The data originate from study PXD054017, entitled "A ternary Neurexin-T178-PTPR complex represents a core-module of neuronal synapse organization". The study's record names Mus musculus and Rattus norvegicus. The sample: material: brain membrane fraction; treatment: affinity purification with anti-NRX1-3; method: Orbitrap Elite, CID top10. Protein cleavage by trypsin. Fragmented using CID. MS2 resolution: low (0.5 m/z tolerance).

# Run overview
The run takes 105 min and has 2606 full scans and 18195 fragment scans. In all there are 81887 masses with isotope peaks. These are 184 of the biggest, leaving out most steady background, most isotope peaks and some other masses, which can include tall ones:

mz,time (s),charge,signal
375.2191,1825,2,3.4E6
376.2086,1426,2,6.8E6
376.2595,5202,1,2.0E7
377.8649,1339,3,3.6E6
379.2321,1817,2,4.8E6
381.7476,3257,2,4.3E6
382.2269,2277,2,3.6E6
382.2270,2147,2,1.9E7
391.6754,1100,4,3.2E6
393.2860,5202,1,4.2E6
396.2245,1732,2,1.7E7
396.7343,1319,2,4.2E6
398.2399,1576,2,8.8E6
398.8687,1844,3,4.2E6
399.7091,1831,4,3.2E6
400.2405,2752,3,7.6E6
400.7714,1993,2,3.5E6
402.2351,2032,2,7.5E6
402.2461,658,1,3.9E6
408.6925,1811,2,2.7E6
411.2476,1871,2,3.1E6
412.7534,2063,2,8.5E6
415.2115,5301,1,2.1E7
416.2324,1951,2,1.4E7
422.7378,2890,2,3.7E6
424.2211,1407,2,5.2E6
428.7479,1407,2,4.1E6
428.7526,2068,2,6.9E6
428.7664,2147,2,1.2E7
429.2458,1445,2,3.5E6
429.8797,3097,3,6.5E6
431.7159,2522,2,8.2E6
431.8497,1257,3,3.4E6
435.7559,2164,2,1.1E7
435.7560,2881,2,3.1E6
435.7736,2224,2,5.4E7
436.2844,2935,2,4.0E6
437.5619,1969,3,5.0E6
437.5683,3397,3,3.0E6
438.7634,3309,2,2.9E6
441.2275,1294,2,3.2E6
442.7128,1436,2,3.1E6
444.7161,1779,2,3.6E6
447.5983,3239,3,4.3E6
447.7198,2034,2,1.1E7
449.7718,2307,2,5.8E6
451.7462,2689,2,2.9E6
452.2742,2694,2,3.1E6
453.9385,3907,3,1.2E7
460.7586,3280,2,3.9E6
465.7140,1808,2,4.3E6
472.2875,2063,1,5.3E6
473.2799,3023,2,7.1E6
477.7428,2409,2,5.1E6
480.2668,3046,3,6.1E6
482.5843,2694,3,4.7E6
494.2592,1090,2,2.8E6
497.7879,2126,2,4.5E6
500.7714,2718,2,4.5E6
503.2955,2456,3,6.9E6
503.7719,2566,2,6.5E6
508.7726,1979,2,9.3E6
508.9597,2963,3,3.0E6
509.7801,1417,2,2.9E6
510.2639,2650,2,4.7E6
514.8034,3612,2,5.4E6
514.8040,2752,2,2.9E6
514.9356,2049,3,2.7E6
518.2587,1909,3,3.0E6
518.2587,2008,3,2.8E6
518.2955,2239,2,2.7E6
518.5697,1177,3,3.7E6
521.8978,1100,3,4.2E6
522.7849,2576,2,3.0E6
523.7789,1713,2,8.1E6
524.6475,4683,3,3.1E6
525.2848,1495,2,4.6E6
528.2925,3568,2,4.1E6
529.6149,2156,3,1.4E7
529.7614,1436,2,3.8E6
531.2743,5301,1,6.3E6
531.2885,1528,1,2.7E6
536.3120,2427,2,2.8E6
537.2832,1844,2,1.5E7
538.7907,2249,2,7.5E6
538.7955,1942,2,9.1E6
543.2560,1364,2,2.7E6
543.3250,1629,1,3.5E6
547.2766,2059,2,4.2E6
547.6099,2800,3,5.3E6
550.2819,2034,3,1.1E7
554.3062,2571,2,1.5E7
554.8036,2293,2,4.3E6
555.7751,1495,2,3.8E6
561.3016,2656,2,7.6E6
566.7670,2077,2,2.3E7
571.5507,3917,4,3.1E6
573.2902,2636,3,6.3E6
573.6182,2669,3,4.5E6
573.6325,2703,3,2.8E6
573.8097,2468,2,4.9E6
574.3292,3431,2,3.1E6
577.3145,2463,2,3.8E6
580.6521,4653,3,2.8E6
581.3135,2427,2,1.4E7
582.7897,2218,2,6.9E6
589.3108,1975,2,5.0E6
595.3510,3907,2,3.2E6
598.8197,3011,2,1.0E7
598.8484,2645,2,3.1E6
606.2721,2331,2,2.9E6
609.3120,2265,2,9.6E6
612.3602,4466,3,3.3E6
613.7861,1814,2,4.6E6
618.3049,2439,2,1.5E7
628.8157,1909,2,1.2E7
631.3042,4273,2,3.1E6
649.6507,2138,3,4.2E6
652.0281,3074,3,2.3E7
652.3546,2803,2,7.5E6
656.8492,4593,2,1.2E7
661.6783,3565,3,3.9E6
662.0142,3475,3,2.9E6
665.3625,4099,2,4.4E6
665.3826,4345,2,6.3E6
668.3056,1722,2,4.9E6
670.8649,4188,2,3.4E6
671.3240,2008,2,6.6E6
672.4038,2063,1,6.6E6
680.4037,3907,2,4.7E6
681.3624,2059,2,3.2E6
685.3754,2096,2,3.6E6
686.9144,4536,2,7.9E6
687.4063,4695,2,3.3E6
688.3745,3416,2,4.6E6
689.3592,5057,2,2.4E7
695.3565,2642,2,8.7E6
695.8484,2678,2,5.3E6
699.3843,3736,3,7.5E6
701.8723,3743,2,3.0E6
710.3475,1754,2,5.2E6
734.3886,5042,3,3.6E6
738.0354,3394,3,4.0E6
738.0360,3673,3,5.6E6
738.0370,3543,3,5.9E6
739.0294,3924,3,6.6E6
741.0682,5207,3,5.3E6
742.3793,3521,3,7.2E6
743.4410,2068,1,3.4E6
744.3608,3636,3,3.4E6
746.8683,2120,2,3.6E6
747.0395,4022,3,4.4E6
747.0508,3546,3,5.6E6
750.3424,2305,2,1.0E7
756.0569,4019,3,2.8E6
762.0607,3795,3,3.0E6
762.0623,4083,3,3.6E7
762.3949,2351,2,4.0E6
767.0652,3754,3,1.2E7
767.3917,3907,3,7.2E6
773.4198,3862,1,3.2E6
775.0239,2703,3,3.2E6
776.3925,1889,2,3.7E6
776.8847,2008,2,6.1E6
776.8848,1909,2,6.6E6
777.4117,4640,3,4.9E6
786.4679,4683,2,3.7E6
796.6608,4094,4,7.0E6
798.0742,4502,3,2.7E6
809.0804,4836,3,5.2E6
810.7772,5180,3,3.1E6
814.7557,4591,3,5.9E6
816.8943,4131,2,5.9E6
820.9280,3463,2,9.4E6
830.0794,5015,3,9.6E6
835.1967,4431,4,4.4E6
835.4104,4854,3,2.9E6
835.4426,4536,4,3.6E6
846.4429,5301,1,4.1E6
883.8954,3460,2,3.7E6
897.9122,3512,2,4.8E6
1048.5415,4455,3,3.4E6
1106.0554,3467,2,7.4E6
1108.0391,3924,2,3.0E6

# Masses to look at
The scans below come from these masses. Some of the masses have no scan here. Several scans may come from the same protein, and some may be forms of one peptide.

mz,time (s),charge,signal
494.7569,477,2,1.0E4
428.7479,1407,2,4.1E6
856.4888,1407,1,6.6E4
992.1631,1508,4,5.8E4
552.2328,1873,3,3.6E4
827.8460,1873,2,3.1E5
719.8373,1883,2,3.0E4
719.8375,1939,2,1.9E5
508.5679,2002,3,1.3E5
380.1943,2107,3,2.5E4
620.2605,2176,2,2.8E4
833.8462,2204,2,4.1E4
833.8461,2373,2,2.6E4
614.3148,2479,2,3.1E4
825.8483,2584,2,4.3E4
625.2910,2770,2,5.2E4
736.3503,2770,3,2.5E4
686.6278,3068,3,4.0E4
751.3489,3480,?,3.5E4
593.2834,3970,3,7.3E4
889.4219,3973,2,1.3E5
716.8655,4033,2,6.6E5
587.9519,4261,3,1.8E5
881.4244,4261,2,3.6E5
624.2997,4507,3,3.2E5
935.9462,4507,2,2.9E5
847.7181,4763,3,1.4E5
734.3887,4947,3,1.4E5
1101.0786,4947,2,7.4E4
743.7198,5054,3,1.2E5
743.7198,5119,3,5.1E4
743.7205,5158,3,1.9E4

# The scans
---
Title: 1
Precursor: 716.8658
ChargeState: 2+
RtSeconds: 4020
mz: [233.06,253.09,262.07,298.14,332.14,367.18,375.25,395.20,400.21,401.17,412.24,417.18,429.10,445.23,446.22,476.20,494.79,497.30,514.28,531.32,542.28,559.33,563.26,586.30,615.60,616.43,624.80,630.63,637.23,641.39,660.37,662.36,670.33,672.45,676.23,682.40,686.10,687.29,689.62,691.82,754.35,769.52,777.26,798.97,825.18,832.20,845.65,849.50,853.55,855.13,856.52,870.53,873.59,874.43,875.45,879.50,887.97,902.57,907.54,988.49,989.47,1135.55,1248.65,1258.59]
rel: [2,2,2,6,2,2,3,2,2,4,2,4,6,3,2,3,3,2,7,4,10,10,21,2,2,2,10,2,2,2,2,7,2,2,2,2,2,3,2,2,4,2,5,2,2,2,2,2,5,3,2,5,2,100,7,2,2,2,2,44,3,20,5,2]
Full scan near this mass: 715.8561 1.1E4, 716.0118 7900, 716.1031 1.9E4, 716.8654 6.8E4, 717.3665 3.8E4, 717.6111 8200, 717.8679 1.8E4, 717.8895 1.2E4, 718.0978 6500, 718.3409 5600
Potential peptides: {"LALFNPDVSWDR": "99%"}
From: Cytochrome c oxidase subunit NDUFA4 (Ndufa4, Q62425)
What each peak is:
ion	m/z
y7+	874.43
y8+	988.49
y4+	563.26
y9+	1135.55
y10++	624.80
b5+	559.33
b5-NH3+	542.28
y5+	662.36
y7+ 13C	875.45
b3+	298.14
y6+	777.26
b8-NH3+	853.55
y10+	1248.65
b8+	870.53
a5+	531.32
b7-NH3+	754.35
y3+	476.20
b4+	445.23
y8++	494.79
y8+ 13C	989.47
y11++	660.37
b11+	1258.59

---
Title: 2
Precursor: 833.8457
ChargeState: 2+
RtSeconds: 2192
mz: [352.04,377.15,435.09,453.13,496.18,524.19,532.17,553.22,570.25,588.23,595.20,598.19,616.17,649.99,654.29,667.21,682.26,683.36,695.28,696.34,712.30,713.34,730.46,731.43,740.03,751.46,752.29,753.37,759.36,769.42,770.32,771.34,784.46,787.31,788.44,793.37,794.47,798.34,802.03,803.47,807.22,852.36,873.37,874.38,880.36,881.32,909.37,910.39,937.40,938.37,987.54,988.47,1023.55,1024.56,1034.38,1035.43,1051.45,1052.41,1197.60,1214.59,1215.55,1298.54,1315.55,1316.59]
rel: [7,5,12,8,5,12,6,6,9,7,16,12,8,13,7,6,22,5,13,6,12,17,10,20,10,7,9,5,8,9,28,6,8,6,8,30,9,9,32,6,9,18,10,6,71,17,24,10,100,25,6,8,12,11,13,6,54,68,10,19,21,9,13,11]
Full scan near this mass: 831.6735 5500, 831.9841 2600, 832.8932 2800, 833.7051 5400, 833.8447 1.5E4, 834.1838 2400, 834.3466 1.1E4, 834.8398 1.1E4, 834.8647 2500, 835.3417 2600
Potential peptides: {"MGYTYNGPTSAM[+15.9949]SS[+27.9949]R": "45%", "MGYTYNGPTSAM[+15.9949]S[+27.9949]SR": "45%"}
These differ only in where the modification sits.
From: Claudin-10 (Cldn10, Q9Z0S6)
What each peak is under the best match:
ion	m/z
y9+	937.40
y8+	880.36
y10+	1051.45
b7-NH3+	770.32
y9+ 13C	938.37
y6+	682.26
y11+	1214.59
y8+ 13C	881.32
b6-NH3+	713.34
y5+	595.20
y12+	1315.55
y10-NH3+	1034.38
y4+	524.19
b4-H2O+	435.09
b5-H2O+	598.19
b6-H2O+	712.30
y12+ 13C	1316.59
y13++	740.03
y12-NH3+	1298.54
b5+	616.17
b4+	453.13
b3+	352.04
a5+	588.23
b7-NH3+ 13C	771.34
y10-NH3+ 13C	1035.43
b7+	787.31
y3+	377.15
y6+ 13C	683.36

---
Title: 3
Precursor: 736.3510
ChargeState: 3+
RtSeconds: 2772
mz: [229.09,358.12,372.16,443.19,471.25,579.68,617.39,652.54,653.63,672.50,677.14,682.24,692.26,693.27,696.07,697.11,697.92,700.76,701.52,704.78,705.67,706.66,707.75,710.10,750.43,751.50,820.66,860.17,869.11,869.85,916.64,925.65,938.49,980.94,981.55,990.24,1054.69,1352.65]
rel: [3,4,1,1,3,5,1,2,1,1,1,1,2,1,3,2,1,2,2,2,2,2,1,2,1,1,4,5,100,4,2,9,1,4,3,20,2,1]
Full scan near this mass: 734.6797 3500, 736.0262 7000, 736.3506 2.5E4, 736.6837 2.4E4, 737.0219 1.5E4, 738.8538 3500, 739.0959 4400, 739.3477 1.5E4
Potential peptides: {"VEELPGDN[+0.9840]GVEFTQDDSVKK": "85%"}
From: F-box only protein 2 (Fbxo2, Q80UW2)
What each peak is:
ion	m/z
y16++	869.11
y18++	990.24
y17++	925.65
y16+++	579.68
b3+	358.12
y15++	820.66
y18-H2O++	980.94
b4+	471.25
b2+	229.09
y12+	1352.65

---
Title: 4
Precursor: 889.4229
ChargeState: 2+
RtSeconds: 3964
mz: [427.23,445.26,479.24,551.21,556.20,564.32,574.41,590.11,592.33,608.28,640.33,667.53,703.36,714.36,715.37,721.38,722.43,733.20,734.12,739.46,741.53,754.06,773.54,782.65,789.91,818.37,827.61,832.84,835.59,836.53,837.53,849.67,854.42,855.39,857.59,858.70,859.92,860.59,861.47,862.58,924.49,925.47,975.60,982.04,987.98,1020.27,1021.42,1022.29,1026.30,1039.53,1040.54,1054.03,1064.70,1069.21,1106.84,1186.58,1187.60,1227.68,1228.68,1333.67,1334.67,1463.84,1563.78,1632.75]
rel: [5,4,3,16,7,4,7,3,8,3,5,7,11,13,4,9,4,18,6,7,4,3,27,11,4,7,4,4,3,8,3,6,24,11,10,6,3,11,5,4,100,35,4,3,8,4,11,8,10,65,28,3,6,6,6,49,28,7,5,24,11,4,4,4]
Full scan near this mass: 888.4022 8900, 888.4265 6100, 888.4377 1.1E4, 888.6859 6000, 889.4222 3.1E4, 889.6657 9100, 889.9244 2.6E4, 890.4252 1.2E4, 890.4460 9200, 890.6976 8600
Potential peptides: {"ITTEFFDPLYM[+15.9949]EQK": "99%"}
From: Claudin-10 (Cldn10, Q9Z0S6)
What each peak is:
ion	m/z
y7+	924.49
y8+	1039.53
y9+	1186.58
y7+ 13C	925.47
y8+ 13C	1040.54
y9+ 13C	1187.60
y12-H2O++	773.54
b7+	854.42
y10+	1333.67
y4+	551.21
y5+	714.36
y10+ 13C	1334.67
y12++	782.65
b7+ 13C	855.39
y8-H2O+	1021.42
b6-H2O+	721.38
b5+	592.33
y8-H2O+ 13C	1022.29
b7-H2O+	836.53
b6+	739.46
b10+	1227.68
b5-H2O+	574.41
y10++	667.53
b9+	1064.70
b4-H2O+	427.23
b10+ 13C	1228.68
y13++	832.84
y5+ 13C	715.37
a5+	564.32
y12+	1563.78
b6-H2O+ 13C	722.43
b4+	445.26
b7-H2O+ 13C	837.53

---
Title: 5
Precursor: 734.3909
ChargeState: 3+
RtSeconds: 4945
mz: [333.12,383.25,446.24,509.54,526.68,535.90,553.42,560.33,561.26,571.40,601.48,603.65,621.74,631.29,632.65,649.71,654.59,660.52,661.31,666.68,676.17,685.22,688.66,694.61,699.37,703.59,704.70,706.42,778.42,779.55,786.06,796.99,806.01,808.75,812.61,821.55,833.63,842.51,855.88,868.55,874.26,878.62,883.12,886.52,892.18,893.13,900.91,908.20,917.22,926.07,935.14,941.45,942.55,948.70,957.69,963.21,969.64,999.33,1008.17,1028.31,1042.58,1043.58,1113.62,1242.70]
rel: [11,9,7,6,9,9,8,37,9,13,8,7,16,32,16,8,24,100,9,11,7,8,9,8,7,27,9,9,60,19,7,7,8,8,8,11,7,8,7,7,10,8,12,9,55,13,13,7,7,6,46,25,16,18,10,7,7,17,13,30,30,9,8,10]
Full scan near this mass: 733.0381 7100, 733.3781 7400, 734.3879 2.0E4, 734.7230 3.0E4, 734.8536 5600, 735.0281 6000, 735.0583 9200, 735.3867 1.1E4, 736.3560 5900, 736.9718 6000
Potential peptides: {"VSTIDGTVITTATYFANLWK": "99%"}
From: Claudin-10 (Cldn10, Q9Z0S6)
What each peak is:
ion	m/z
y6+	778.42
y16-H2O++	892.18
b18++	935.14
y4+	560.33
y5+	631.29
y8+	1042.58
b19++	1028.31
b14-H2O++	703.59
y7+	941.45
y6+ 13C	779.55
y7+ 13C	942.55
y16++	900.91
b12-H2O++	571.40
y18++	1008.17
b16++	821.55
y2+	333.12
y17++	957.69
b4-H2O+	383.25
b11-H2O++	535.90
b9+	886.52
y4+ 13C	561.26
y8+ 13C	1043.58
b16-H2O++	812.61
y14-H2O++	806.01
y9+	1113.62
b17++	878.62
y3+	446.24
b9-H2O+	868.55
b15++	786.06
b18-H2O++	926.07

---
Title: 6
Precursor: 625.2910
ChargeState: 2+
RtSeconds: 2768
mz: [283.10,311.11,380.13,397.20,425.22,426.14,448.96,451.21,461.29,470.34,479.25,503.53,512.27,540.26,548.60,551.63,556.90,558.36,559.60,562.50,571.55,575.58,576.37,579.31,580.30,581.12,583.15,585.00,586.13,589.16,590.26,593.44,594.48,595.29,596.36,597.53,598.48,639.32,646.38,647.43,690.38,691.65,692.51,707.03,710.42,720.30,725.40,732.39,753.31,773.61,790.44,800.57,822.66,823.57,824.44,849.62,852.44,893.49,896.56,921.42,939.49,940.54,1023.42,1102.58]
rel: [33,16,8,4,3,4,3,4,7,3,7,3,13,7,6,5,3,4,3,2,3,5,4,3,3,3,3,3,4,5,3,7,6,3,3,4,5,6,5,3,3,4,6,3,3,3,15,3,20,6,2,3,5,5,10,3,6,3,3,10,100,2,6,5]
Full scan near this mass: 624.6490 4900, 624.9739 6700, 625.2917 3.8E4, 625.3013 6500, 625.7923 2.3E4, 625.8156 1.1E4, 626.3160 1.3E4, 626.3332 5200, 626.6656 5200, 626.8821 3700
Potential peptides: {"FYSVNVDYS[+27.9949]K": "85%"}
From: Cytochrome c oxidase subunit NDUFA4 (Ndufa4, Q62425)
What each peak is:
ion	m/z
y8+	939.49
a2+	283.10
y6+	753.31
b2+	311.11
y8-H2O+	921.42
b3-H2O+	380.13
b4-H2O+	479.25
y4+	540.26
y7+	852.44
y5+	639.32
y9+	1102.58
b6+	710.42
y3+	425.22
y8+ 13C	940.54

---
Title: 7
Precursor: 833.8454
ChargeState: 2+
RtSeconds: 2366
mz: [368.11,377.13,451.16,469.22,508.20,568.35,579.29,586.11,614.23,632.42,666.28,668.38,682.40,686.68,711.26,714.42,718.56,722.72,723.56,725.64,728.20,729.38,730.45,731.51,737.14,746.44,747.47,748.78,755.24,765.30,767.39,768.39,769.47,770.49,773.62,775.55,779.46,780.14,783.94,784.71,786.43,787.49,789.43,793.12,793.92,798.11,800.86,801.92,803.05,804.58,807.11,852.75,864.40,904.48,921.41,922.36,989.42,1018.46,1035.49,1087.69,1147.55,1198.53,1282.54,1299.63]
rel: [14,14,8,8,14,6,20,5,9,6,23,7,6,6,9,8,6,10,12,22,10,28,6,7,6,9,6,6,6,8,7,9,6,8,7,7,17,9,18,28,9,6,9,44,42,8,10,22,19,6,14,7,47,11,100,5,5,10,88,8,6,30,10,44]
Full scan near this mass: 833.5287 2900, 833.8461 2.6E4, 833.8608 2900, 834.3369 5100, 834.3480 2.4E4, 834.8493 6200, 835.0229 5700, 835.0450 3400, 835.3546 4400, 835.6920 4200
Potential peptides: {"M[+15.9949]GYTYNGPTSAMS[+27.9949]SR": "45%", "M[+15.9949]GYTYNGPTSAMSS[+27.9949]R": "45%"}
These differ only in where the modification sits.
From: Claudin-10 (Cldn10, Q9Z0S6)
What each peak is under the best match:
ion	m/z
y9+	921.41
y10+	1035.49
y8+	864.40
y12+	1299.63
y11+	1198.53
b6-NH3+	729.38
y6+	666.28
y5+	579.29
b3+	368.11
y3+	377.13
y4+	508.20
y9-NH3+	904.48
y10-NH3+	1018.46
y12-NH3+	1282.54
b6-H2O+	728.20
b5-H2O+	614.23
b4-H2O+	451.16
b4+	469.22
y7+	767.39
b6-NH3+ 13C	730.45
y9+ 13C	922.36

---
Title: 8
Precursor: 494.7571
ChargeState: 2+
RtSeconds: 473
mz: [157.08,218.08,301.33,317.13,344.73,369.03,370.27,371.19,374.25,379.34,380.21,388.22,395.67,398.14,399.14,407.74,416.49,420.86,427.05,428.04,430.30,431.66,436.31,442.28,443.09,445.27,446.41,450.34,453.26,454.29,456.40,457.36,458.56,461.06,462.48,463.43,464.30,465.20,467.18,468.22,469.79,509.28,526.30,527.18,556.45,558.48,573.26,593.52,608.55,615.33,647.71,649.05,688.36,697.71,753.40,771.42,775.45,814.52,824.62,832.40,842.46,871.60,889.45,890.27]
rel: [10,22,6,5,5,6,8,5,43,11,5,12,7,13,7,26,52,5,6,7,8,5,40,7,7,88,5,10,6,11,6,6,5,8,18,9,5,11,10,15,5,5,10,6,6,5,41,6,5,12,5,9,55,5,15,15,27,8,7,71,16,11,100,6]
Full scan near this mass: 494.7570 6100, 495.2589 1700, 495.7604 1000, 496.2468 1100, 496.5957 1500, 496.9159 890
Potential peptides: {"VGGSDQAK[+27.9949]AK": "90%"}
From: Claudin-10 (Cldn10, Q9Z0S6)
What each peak is:
ion	m/z
y9+	889.45
y4+	445.27
y8+	832.40
y6+	688.36
y3+	374.25
y5+	573.26
y7+	775.45
y8-H2O++	407.74
y2+	218.08
b9+	842.46
b8-H2O+	753.40
b8+	771.42
b5-H2O+	398.14
b7+	615.33
y7++ or a5+	388.22
y7-H2O++	379.34
b6-H2O+	526.30
b2+	157.08
y9+ 13C	890.27
y6++	344.73
y4+ 13C	446.41

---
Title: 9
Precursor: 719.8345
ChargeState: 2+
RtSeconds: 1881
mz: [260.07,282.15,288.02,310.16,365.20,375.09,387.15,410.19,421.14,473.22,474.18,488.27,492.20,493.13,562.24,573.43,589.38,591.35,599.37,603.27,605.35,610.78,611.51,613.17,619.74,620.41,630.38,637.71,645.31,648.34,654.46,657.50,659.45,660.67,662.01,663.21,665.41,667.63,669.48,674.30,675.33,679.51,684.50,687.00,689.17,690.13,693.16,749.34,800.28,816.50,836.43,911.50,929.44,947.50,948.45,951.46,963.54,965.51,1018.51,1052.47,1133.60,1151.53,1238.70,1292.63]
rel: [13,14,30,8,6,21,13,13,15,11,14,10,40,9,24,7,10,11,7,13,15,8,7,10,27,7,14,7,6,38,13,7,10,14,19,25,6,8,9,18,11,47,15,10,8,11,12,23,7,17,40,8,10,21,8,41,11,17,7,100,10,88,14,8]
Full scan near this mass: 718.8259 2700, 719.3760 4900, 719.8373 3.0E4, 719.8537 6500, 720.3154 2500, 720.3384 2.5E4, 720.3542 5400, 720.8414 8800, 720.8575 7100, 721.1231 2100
Potential peptides: {"IC[+71.0371]VTDSTGVANC[+57.0215]K": "90%"}
From: Claudin-10 (Cldn10, Q9Z0S6)
What each peak is:
ion	m/z
y10+	1052.47
y11+	1151.53
y9+	951.46
y4+	492.20
y8+	836.43
y6+	648.34
b2+	288.02
y12++	663.21
y7+	749.34
b9+	947.50
y7++	375.09
y3+	421.14
y4-H2O+	474.18
y12-H2O++	654.46
b3+	387.15
b5+	603.27
a2+	260.07
y5+	591.35
b4+	488.27
b9-H2O+	929.44
y4+ 13C	493.13
b12+	1292.63
b9+ 13C	948.45
b10+	1018.51

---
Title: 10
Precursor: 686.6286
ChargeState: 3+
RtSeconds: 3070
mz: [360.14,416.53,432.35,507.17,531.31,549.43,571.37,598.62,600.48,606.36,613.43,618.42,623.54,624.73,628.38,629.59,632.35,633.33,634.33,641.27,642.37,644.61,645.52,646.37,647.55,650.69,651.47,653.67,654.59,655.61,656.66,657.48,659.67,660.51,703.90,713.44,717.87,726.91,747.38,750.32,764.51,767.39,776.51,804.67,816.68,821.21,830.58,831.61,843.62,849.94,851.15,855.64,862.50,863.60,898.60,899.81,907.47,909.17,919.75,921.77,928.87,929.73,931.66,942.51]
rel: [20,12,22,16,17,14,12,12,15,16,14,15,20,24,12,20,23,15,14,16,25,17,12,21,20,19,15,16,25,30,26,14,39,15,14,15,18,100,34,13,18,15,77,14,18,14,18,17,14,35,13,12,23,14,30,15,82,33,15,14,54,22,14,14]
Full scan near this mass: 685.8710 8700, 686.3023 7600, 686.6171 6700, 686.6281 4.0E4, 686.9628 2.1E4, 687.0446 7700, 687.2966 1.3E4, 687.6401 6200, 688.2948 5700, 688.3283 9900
Potential peptides: {"DEDFVGRDDFDDTDQLR": "99%"}
From: NEDD4 family-interacting protein 1 (Ndfip1, Q8R0W6)
What each peak is:
ion	m/z
y12++	726.91
y15++	907.47
y13++	776.51
y14++	849.94
y6+	747.38
y5+	632.35
y7+	862.50
b3+	360.14
b13++	764.51
y4+	531.31
b4+	507.17
b5+	606.36
b16++	942.51
y7+ 13C	863.60

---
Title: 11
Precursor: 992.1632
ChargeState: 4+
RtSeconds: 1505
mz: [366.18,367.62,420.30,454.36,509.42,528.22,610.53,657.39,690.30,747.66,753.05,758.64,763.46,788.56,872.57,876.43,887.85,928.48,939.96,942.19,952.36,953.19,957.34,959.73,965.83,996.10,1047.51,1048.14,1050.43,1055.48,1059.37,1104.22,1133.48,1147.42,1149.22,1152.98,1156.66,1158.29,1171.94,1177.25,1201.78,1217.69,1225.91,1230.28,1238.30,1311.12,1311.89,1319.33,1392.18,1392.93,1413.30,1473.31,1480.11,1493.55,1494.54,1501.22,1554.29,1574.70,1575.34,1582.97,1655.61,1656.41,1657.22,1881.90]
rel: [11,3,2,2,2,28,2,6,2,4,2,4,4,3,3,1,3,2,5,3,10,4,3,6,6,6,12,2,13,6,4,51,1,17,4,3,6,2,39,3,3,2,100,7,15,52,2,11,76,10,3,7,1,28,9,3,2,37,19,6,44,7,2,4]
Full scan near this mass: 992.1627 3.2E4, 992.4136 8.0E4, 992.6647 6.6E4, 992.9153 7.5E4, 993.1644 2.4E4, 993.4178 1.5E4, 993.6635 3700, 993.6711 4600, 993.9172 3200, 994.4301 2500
Potential peptides: not identified

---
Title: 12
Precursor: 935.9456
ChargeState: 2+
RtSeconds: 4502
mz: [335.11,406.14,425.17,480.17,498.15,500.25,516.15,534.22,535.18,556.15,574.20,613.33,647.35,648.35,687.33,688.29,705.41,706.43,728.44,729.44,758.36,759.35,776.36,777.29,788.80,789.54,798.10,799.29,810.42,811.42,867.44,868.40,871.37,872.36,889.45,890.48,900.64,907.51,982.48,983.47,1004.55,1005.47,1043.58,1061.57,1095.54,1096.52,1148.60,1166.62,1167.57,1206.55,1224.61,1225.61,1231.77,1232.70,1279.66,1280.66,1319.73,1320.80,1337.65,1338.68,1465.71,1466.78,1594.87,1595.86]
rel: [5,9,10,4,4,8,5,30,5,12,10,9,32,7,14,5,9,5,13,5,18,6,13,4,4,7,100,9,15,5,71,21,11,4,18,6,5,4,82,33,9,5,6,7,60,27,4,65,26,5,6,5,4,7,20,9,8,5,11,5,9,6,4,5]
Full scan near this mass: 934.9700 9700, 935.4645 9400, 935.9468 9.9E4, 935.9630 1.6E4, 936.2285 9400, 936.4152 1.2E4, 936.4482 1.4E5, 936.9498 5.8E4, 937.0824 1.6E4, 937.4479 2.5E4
Potential peptides: {"EFPSMLALDGYIQAC[+57.0215]R": "99%"}
From: Claudin-10 (Cldn10, Q9Z0S6)
What each peak is:
ion	m/z
y14++	798.10
y8+	982.48
y7+	867.44
y10+	1166.62
y9+	1095.54
y8+ 13C	983.47
y5+	647.35
y4+	534.22
y9+ 13C	1096.52
y10+ 13C	1167.57
y7+ 13C	868.40
y11+	1279.66
b8+	889.45
b7-H2O+	758.36
y6+	810.42
b6-H2O+	687.33
b7+	776.36
b12+	1337.65
b8-H2O+ or y15++	871.37
b5-H2O+	574.20
y11+ 13C	1280.66
y3+	406.14
b9+	1004.55
b6+	705.41
b13+	1465.71
b12-H2O+	1319.73
y5+ 13C	648.35
b10+	1061.57
b13+ 13C	1466.78
b8+ 13C	890.48
b11+	1224.61
b10-H2O+	1043.58
b11-H2O+	1206.55
b12+ 13C	1338.68
b11+ 13C	1225.61
b9+ 13C	1005.47
y6+ 13C	811.42
y14+ 13C	1595.86
b12-H2O+ 13C	1320.80
b6+ 13C	706.43
y2+	335.11
y4+ 13C	535.18
y4-H2O+	516.15
b7+ 13C	777.29
y14+	1594.87
y10-H2O+	1148.60

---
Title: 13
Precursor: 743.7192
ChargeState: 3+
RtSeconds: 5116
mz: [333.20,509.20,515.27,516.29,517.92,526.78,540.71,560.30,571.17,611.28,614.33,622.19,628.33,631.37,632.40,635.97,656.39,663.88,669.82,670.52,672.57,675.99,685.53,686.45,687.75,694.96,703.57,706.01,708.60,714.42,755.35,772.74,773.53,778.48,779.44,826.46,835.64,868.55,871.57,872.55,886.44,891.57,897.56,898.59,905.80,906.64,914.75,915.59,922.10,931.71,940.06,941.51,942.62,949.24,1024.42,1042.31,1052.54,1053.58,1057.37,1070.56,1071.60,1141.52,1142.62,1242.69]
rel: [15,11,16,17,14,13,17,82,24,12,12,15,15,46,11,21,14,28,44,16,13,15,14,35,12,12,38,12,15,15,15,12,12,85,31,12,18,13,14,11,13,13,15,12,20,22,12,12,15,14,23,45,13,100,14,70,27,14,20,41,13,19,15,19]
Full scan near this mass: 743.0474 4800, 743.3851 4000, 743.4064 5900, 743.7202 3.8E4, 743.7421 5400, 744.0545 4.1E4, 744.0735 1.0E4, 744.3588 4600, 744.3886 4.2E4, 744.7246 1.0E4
Compared with scan 5, this peptide measures about 27.98 Da heavier. Recurring here: that scan's b9+, y2+, y4+, y5+, y6+ and y7+. Moved by the same mass, divided by the ion's charge: that scan's b16++ to 835.64, b18++ to 949.24, b19++ to 1042.31, y8+ to 1070.56, y9+ to 1141.52.
Potential peptides: {"VSTIDGTVITTAT[+27.9949]YFANLWK": "90%"}
From: Claudin-10 (Cldn10, Q9Z0S6)
What each peak is:
ion	m/z
b18++	949.24
y6+	778.48
y4+	560.30
b19++	1042.31
y5+	631.37
y7+	941.51
y8+	1070.56
y6+ 13C	779.44
y8-H2O+	1052.54
b18-H2O++	940.06
b13-H2O++	635.97
y10+	1242.69
y9+	1141.52
b16++	835.64
b5+	516.29
y9+ 13C	1142.62
y2+	333.20
y8-H2O+ 13C	1053.58
b7-H2O+	656.39
y8+ 13C	1071.60
y11++	672.57
y7+ 13C	942.62
b9+	886.44
y5-NH3+	614.33
b16-H2O++	826.46
y5+ 13C	632.40

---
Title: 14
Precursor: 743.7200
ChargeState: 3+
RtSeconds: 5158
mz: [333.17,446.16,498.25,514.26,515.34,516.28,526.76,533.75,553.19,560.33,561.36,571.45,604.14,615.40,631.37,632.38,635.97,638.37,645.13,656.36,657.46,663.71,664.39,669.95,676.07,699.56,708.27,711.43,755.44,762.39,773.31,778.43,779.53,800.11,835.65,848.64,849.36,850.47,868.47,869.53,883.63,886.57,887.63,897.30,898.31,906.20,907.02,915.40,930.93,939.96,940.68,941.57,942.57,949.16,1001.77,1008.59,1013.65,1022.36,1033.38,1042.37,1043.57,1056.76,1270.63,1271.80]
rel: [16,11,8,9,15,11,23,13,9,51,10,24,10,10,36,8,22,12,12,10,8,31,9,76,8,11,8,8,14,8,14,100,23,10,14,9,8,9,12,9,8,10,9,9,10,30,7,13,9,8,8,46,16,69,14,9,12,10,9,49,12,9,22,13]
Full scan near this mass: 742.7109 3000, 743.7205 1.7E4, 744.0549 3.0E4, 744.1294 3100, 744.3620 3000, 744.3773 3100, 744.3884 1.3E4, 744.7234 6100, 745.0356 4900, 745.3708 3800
Potential peptides: {"VSTIDGTVITT[+27.9949]ATYFANLWK": "35%", "VSTIDGTVIT[+27.9949]TATYFANLWK": "35%", "VSTIDGTVITTAT[+27.9949]YFANLWK": "15%"}
These differ only in where the modification sits.
From: Claudin-10 (Cldn10, Q9Z0S6)
What each peak is under the best match:
ion	m/z
y6+	778.43
b18++	949.16
y4+	560.33
b19++ or y8+	1042.37
y7+	941.57
y5+	631.37
y16-H2O++	906.20
y6+ 13C	779.53
b13-H2O+	1270.63
b13-H2O++	635.97
y2+	333.17
y7+ 13C	942.57
b8-H2O+	755.44
b16++	835.65
b8+	773.31
b13-H2O+ 13C	1271.80
b9-H2O+	868.47
b13++	645.13
y3+	446.16
b7-H2O+	656.36
b15++	800.11
y4+ 13C	561.36
b9+	886.57
y18++	1022.36
b5-H2O+	498.25
y5+ 13C	632.38
b18-H2O++	939.96
b17-H2O++	883.63

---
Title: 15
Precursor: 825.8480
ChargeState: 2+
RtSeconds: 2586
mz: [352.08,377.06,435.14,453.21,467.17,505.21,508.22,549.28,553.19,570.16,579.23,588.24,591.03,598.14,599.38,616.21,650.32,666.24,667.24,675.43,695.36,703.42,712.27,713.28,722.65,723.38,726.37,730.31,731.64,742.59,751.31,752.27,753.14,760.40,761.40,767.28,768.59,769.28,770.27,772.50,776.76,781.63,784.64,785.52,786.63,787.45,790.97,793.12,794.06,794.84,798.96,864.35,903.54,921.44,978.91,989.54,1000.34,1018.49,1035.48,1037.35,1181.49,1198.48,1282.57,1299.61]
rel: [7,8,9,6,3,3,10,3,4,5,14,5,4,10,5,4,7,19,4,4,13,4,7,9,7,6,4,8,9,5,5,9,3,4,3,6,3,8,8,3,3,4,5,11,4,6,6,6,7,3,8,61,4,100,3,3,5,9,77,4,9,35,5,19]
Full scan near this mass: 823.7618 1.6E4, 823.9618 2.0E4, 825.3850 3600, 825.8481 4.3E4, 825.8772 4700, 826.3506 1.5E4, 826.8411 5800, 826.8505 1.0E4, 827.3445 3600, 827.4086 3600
Potential peptides: {"MGYTYNGPTSAMS[+27.9949]SR": "55%", "MGYTYNGPTSAMSS[+27.9949]R": "35%"}
These differ only in where the modification sits.
From: Claudin-10 (Cldn10, Q9Z0S6)
What each peak is under the best match:
ion	m/z
y9+	921.44
y10+	1035.48
y8+	864.35
y11+	1198.48
y12+	1299.61
y6+	666.24
y5+	579.23
y4+	508.22
b5-H2O+	598.14
b6-NH3+	713.28
b4-H2O+	435.14
y11-NH3+	1181.49
y10-NH3+	1018.49
b7-H2O+	769.28
y3+	377.06
b6+	730.31
b3+	352.08
y12++	650.32
b6-H2O+	712.27
y7+	767.28
b4+	453.21
a5+	588.24
y12-NH3+	1282.57
b5+	616.21
y6+ 13C	667.24
y14++	760.40

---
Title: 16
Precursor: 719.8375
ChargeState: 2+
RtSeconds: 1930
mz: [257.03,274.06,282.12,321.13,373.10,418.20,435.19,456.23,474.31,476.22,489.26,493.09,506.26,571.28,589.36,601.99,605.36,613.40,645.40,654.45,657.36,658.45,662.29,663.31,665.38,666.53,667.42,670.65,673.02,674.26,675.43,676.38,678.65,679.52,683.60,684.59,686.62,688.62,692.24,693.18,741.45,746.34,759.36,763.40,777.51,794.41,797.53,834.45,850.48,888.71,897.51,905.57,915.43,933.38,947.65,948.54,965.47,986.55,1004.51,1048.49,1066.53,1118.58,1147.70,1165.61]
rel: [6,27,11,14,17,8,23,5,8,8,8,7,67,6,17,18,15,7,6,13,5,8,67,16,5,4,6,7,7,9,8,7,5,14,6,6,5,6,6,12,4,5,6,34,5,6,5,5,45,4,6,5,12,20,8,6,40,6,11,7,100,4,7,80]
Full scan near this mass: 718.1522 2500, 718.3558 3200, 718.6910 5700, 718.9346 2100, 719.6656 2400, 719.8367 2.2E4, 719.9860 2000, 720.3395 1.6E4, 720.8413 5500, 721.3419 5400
Potential peptides: {"IC[+57.0215]VTDSTGVANC[+71.0371]K": "75%"}
From: Claudin-10 (Cldn10, Q9Z0S6), if the peptide is right
What each peak is:
ion	m/z
y10+	1066.53
y11+	1165.61
y6+	662.29
y4+	506.26
y8+	850.48
y9+	965.47
y7+	763.40
b2+	274.06
y3+	435.19
b9+	933.38
b5+	589.36
b3+	373.10
y6+ 13C	663.31
y5+	605.36
y2+	321.13
y12-H2O++	654.45
b9-H2O+	915.43
b10+	1004.51
b6-H2O+	658.45
b4+	474.31
y4-NH3+	489.26
y3-NH3+	418.20
y10-H2O+	1048.49
y6-NH3+	645.40
b10-H2O+	986.55
b7-H2O+	759.36
b5-H2O+	571.28
b7+	777.51
b4-H2O+	456.23
b8+	834.45
y7-NH3+	746.34
b11+	1118.58

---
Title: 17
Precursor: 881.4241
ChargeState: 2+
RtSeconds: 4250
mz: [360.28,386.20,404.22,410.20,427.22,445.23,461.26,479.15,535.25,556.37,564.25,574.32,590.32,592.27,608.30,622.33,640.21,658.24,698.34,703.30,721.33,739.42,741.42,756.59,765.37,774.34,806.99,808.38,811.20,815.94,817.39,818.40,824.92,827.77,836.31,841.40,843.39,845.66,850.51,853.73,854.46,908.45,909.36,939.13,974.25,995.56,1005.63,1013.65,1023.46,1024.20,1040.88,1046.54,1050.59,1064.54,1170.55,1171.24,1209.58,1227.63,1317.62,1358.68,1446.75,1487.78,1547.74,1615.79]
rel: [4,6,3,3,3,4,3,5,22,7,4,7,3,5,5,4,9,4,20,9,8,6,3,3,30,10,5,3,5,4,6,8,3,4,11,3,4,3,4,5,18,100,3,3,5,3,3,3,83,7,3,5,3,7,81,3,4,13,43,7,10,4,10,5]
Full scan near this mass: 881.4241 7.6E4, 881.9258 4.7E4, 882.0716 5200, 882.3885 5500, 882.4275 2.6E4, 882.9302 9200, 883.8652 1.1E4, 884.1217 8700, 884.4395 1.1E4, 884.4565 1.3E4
Relative to scan 4, the neutral mass is about 16.00 Da lighter. Recurring here: scan 4's b4+, b5+, b6+, b7+, b9+ and b10+. Moved by the same mass: that scan's y4+ to 535.25, y5+ to 698.34, y7+ to 908.45, y8+ to 1023.46, y9+ to 1170.55.
Potential peptides: {"ITTEFFDPLYMEQK": "99%"}
From: Claudin-10 (Cldn10, Q9Z0S6)
What each peak is:
ion	m/z
y7+	908.45
y8+	1023.46
y9+	1170.55
y10+	1317.62
y12-H2O++	765.37
y4+	535.25
y5+	698.34
b7+	854.46
b10+	1227.63
b7-H2O+	836.31
y12++	774.34
y12+	1547.74
y11+	1446.75
b6-H2O+	721.33
b11+	1358.68
b5-H2O+	574.32
b9+	1064.54
y3-H2O+	386.20
b6+	739.42
b5+	592.27
b9-H2O+	1046.54
b13+	1615.79
b10-H2O+	1209.58
b12+	1487.78
b4+	445.23
a5+	564.25
y13++	824.92
b4-H2O+	427.22
y7+ 13C	909.36
y3+	404.22

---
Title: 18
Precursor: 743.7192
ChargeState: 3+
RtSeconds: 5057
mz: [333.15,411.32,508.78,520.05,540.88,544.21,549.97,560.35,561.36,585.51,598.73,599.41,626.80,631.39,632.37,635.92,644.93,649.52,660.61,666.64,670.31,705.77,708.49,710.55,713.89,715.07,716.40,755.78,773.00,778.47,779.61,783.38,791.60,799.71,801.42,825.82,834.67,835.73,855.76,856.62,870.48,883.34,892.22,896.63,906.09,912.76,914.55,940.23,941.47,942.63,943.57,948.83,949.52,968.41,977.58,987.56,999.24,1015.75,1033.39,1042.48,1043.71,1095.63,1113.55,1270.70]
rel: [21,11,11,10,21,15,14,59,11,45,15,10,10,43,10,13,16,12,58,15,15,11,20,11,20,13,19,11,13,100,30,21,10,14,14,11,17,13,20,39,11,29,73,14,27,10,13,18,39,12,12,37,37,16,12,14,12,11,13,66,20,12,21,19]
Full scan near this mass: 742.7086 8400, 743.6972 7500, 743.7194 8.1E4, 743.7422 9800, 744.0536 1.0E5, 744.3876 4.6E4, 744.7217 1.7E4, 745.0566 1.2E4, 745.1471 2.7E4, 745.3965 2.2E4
Potential peptides: {"[+27.9949]-VSTIDGTVITTATYFANLWK": "45%", "VS[+27.9949]TIDGTVITTATYFANLWK": "30%", "VST[+27.9949]IDGTVITTATYFANLWK": "10%"}
These differ only in where the modification sits.
From: Claudin-10 (Cldn10, Q9Z0S6)
What each peak is under the best match:
ion	m/z
y6+	778.47
b17++ or y16-H2O++	892.22
y8+	1042.48
y4+	560.35
b12-H2O++	585.51
y5+	631.39
y7+	941.47
b18++	948.83
y6+ 13C	779.61
b8-H2O+	783.38
y2+	333.15
y9+	1113.55
b13++	644.93
b5+	544.21
b11-H2O++	549.97
b8+	801.42
b13-H2O++	635.92
b9+	914.55
y7+ 13C	942.63
y4+ 13C	561.36
y5+ 13C	632.37

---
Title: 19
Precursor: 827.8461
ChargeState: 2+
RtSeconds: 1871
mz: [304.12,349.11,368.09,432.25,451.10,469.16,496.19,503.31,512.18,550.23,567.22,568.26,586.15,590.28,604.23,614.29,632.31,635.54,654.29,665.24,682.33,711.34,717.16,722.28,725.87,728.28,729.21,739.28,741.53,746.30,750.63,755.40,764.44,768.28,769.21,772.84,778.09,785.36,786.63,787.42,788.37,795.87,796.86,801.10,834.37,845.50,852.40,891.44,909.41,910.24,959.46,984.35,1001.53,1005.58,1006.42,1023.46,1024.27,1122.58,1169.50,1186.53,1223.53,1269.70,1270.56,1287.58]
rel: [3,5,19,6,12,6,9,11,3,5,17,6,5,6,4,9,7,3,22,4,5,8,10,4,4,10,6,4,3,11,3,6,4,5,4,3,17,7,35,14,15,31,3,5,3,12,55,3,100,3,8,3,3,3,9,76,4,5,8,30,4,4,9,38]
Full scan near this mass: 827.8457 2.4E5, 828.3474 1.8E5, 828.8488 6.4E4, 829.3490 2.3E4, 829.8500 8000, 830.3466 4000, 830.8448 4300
Potential peptides: {"M[+15.9949]GYTYNGPTSAM[+15.9949]SSR": "99%"}
From: Claudin-10 (Cldn10, Q9Z0S6)
What each peak is:
ion	m/z
y9+	909.41
y10+	1023.46
y8+	852.40
y12+	1287.58
y11+	1186.53
y6+	654.29
b3+	368.09
y5+	567.22
b4-H2O+	451.10
b6+	746.30
y10-H2O++	503.31
b6-H2O+	728.28
b5-H2O+	614.29
y10-NH3+	1006.42
y12-NH3+	1270.56
y4+	496.19
y11-NH3+	1169.50
b5+	632.31
b7-H2O+	785.36
b4+	469.16
y7+	755.40
y5+ 13C	568.26
y5-NH3+	550.23
y3+	349.11
a5+	604.23
y13++	725.87
y10+ 13C	1024.27
b9-NH3+	984.35
y8-H2O+	834.37
b9+	1001.53
y9+ 13C	910.24
y9-H2O+	891.44

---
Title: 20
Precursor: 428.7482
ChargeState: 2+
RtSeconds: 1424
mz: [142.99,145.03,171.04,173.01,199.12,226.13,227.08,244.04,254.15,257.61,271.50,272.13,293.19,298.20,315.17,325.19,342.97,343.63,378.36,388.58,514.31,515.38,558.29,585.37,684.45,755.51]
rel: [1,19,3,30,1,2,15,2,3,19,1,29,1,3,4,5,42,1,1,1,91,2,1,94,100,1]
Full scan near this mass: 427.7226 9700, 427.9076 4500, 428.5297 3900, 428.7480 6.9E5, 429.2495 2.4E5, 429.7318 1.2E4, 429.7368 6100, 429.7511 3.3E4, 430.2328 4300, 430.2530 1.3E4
Potential peptides: {"TAVAPIER": "85%"}
What each peak is:
ion	m/z
y6+	684.45
y5+	585.37
y4+	514.31
y6++	342.97
b2+	173.01
b3+	272.13
a2+	145.03
y4++	257.61
b4-H2O+	325.19
a4+	315.17
b3-H2O+	254.15
y4+ 13C	515.38

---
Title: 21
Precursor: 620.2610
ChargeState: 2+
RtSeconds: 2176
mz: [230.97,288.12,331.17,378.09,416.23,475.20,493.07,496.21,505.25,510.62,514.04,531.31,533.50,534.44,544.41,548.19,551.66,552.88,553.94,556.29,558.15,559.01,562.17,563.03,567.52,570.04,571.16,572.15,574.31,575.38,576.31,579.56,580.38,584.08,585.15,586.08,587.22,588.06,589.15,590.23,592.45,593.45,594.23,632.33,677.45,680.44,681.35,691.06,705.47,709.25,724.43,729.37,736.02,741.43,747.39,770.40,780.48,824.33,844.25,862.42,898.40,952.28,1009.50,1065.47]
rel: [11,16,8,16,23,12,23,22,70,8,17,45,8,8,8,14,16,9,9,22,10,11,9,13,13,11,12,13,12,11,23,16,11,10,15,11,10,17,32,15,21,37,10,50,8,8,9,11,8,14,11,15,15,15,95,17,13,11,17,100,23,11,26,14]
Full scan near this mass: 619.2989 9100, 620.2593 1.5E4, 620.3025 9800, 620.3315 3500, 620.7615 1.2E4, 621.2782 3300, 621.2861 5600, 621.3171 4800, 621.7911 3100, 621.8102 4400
Against scan 10, the neutral mass is about 818.36 Da lighter. Shared peaks include that scan's y4+, y5+, y6+ and y7+.
Potential peptides: {"DDFDDTDQLR": "99%"}
From: NEDD4 family-interacting protein 1 (Ndfip1, Q8R0W6)
What each peak is:
ion	m/z
y7+	862.42
y6+	747.39
y8++	505.25
y5+	632.33
y4+	531.31
y8+	1009.50
b4+	493.07
y3+	416.23
b3+	378.09
y2+	288.12
y6-H2O+	729.37
b9+	1065.47
b6+	709.25
b4-H2O+	475.20
b2+	230.97
b8+	952.28
b7+	824.33

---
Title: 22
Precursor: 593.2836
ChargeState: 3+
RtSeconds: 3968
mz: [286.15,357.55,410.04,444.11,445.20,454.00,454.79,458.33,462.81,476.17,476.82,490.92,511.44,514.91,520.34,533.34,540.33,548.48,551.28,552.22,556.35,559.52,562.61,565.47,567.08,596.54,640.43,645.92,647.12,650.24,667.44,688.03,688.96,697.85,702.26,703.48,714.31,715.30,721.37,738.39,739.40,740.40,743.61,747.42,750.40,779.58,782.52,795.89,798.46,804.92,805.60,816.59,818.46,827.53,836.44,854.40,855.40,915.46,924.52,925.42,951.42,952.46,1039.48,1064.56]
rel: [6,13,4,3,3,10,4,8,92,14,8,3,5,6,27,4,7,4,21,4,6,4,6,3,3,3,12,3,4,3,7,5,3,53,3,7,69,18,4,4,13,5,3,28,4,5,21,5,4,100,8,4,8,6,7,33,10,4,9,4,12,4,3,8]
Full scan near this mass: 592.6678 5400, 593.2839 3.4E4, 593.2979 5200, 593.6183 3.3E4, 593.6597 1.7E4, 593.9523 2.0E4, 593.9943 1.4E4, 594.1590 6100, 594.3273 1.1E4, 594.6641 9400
Same neutral mass as scan 4, in a different charge state and at about the same time. Shared peaks include scan 4's b7+, b9+, y4+, y5+, y7+, y8+, y10++ and y12++.
Potential peptides: {"ITTEFFDPLYM[+15.9949]EQK": "99%"}
From: Claudin-10 (Cldn10, Q9Z0S6)
What each peak is:
ion	m/z
y7++	462.81
y5+	714.31
b7+	854.40
y8++	520.34
y12++	782.52
y4+	551.28
y5+ 13C	715.30
b8++	476.17
b6+	739.40
y5++	357.55
b8+	951.42
b7+ 13C	855.40
y7+	924.52
b9+	1064.56
b7-H2O+	836.44
y10++	667.44
y6+	827.53
b6+ 13C	740.40
y7+ 13C	925.42
b8+ 13C	952.46
y4+ 13C	552.22
b6-H2O+	721.37
y8+	1039.48

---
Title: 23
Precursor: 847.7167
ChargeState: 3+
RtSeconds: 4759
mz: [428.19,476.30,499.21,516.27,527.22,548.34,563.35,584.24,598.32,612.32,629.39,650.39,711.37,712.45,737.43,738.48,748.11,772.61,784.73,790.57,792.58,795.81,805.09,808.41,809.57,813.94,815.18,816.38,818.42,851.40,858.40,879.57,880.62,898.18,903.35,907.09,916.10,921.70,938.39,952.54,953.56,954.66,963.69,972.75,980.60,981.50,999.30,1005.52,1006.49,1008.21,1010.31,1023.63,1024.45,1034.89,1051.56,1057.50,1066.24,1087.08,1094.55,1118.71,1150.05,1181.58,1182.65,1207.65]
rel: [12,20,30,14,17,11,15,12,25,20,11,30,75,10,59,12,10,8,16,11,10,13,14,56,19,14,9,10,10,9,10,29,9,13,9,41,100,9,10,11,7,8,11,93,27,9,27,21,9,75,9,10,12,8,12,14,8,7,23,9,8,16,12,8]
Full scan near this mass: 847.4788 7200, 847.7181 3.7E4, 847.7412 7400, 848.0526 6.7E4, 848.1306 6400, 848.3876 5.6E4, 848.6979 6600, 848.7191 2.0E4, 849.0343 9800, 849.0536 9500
Potential peptides: no peptide assigned

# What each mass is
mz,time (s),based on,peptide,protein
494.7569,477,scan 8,VGGSDQAK[+27.9949]AK,Cldn10
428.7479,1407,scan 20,TAVAPIER,-
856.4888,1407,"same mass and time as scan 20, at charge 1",TAVAPIER,-
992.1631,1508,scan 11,unknown,-
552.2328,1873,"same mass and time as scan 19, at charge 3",M[+15.9949]GYTYNGPTSAM[+15.9949]SSR,Cldn10
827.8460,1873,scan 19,M[+15.9949]GYTYNGPTSAM[+15.9949]SSR,Cldn10
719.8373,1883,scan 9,IC[+71.0371]VTDSTGVANC[+57.0215]K,Cldn10
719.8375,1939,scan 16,IC[+57.0215]VTDSTGVANC[+71.0371]K (uncertain),"Cldn10, if the peptide is right"
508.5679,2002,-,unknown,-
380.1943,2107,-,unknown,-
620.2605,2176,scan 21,DDFDDTDQLR,Ndfip1
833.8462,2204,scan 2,MGYTYNGPTSAM[+15.9949]SS[+27.9949]R (site uncertain),Cldn10
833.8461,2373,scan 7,M[+15.9949]GYTYNGPTSAMS[+27.9949]SR (site uncertain),Cldn10
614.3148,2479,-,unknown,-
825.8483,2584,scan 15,MGYTYNGPTSAMS[+27.9949]SR (site uncertain),Cldn10
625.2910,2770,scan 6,FYSVNVDYS[+27.9949]K,Ndufa4
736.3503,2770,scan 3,VEELPGDN[+0.9840]GVEFTQDDSVKK,Fbxo2
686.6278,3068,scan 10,DEDFVGRDDFDDTDQLR,Ndfip1
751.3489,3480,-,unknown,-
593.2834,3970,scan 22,ITTEFFDPLYM[+15.9949]EQK,Cldn10
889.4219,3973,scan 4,ITTEFFDPLYM[+15.9949]EQK,Cldn10
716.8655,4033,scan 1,LALFNPDVSWDR,Ndufa4
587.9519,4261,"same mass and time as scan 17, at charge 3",ITTEFFDPLYMEQK,Cldn10
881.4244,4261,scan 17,ITTEFFDPLYMEQK,Cldn10
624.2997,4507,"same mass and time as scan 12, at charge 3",EFPSMLALDGYIQAC[+57.0215]R,Cldn10
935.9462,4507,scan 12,EFPSMLALDGYIQAC[+57.0215]R,Cldn10
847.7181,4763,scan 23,unknown,-
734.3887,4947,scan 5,VSTIDGTVITTATYFANLWK,Cldn10
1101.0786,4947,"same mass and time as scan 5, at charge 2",VSTIDGTVITTATYFANLWK,Cldn10
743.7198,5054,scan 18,[+27.9949]-VSTIDGTVITTATYFANLWK (site uncertain),Cldn10
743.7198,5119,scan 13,VSTIDGTVITTAT[+27.9949]YFANLWK,Cldn10
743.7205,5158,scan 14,VSTIDGTVITT[+27.9949]ATYFANLWK (site uncertain),Cldn10

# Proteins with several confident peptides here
- Scans 1 and 6: 2 peptides of Cytochrome c oxidase subunit NDUFA4 (Ndufa4, Q62425). These scans cover residues 36-47 and 65-74 of its 82 residues.
- Scans 2, 4, 5, 7, 8, 9, 12, 13, 14, 15, 17, 18, 19 and 22: 6 peptides of Claudin-10 (Cldn10, Q9Z0S6). These scans cover residues 32-80, 106-115, 142-155 and 192-206 of its 231 residues. Scan 16 may belong here too.
- Scans 10 and 21: 2 peptides of NEDD4 family-interacting protein 1 (Ndfip1, Q8R0W6). These scans cover residues 95-111 of its 221 residues.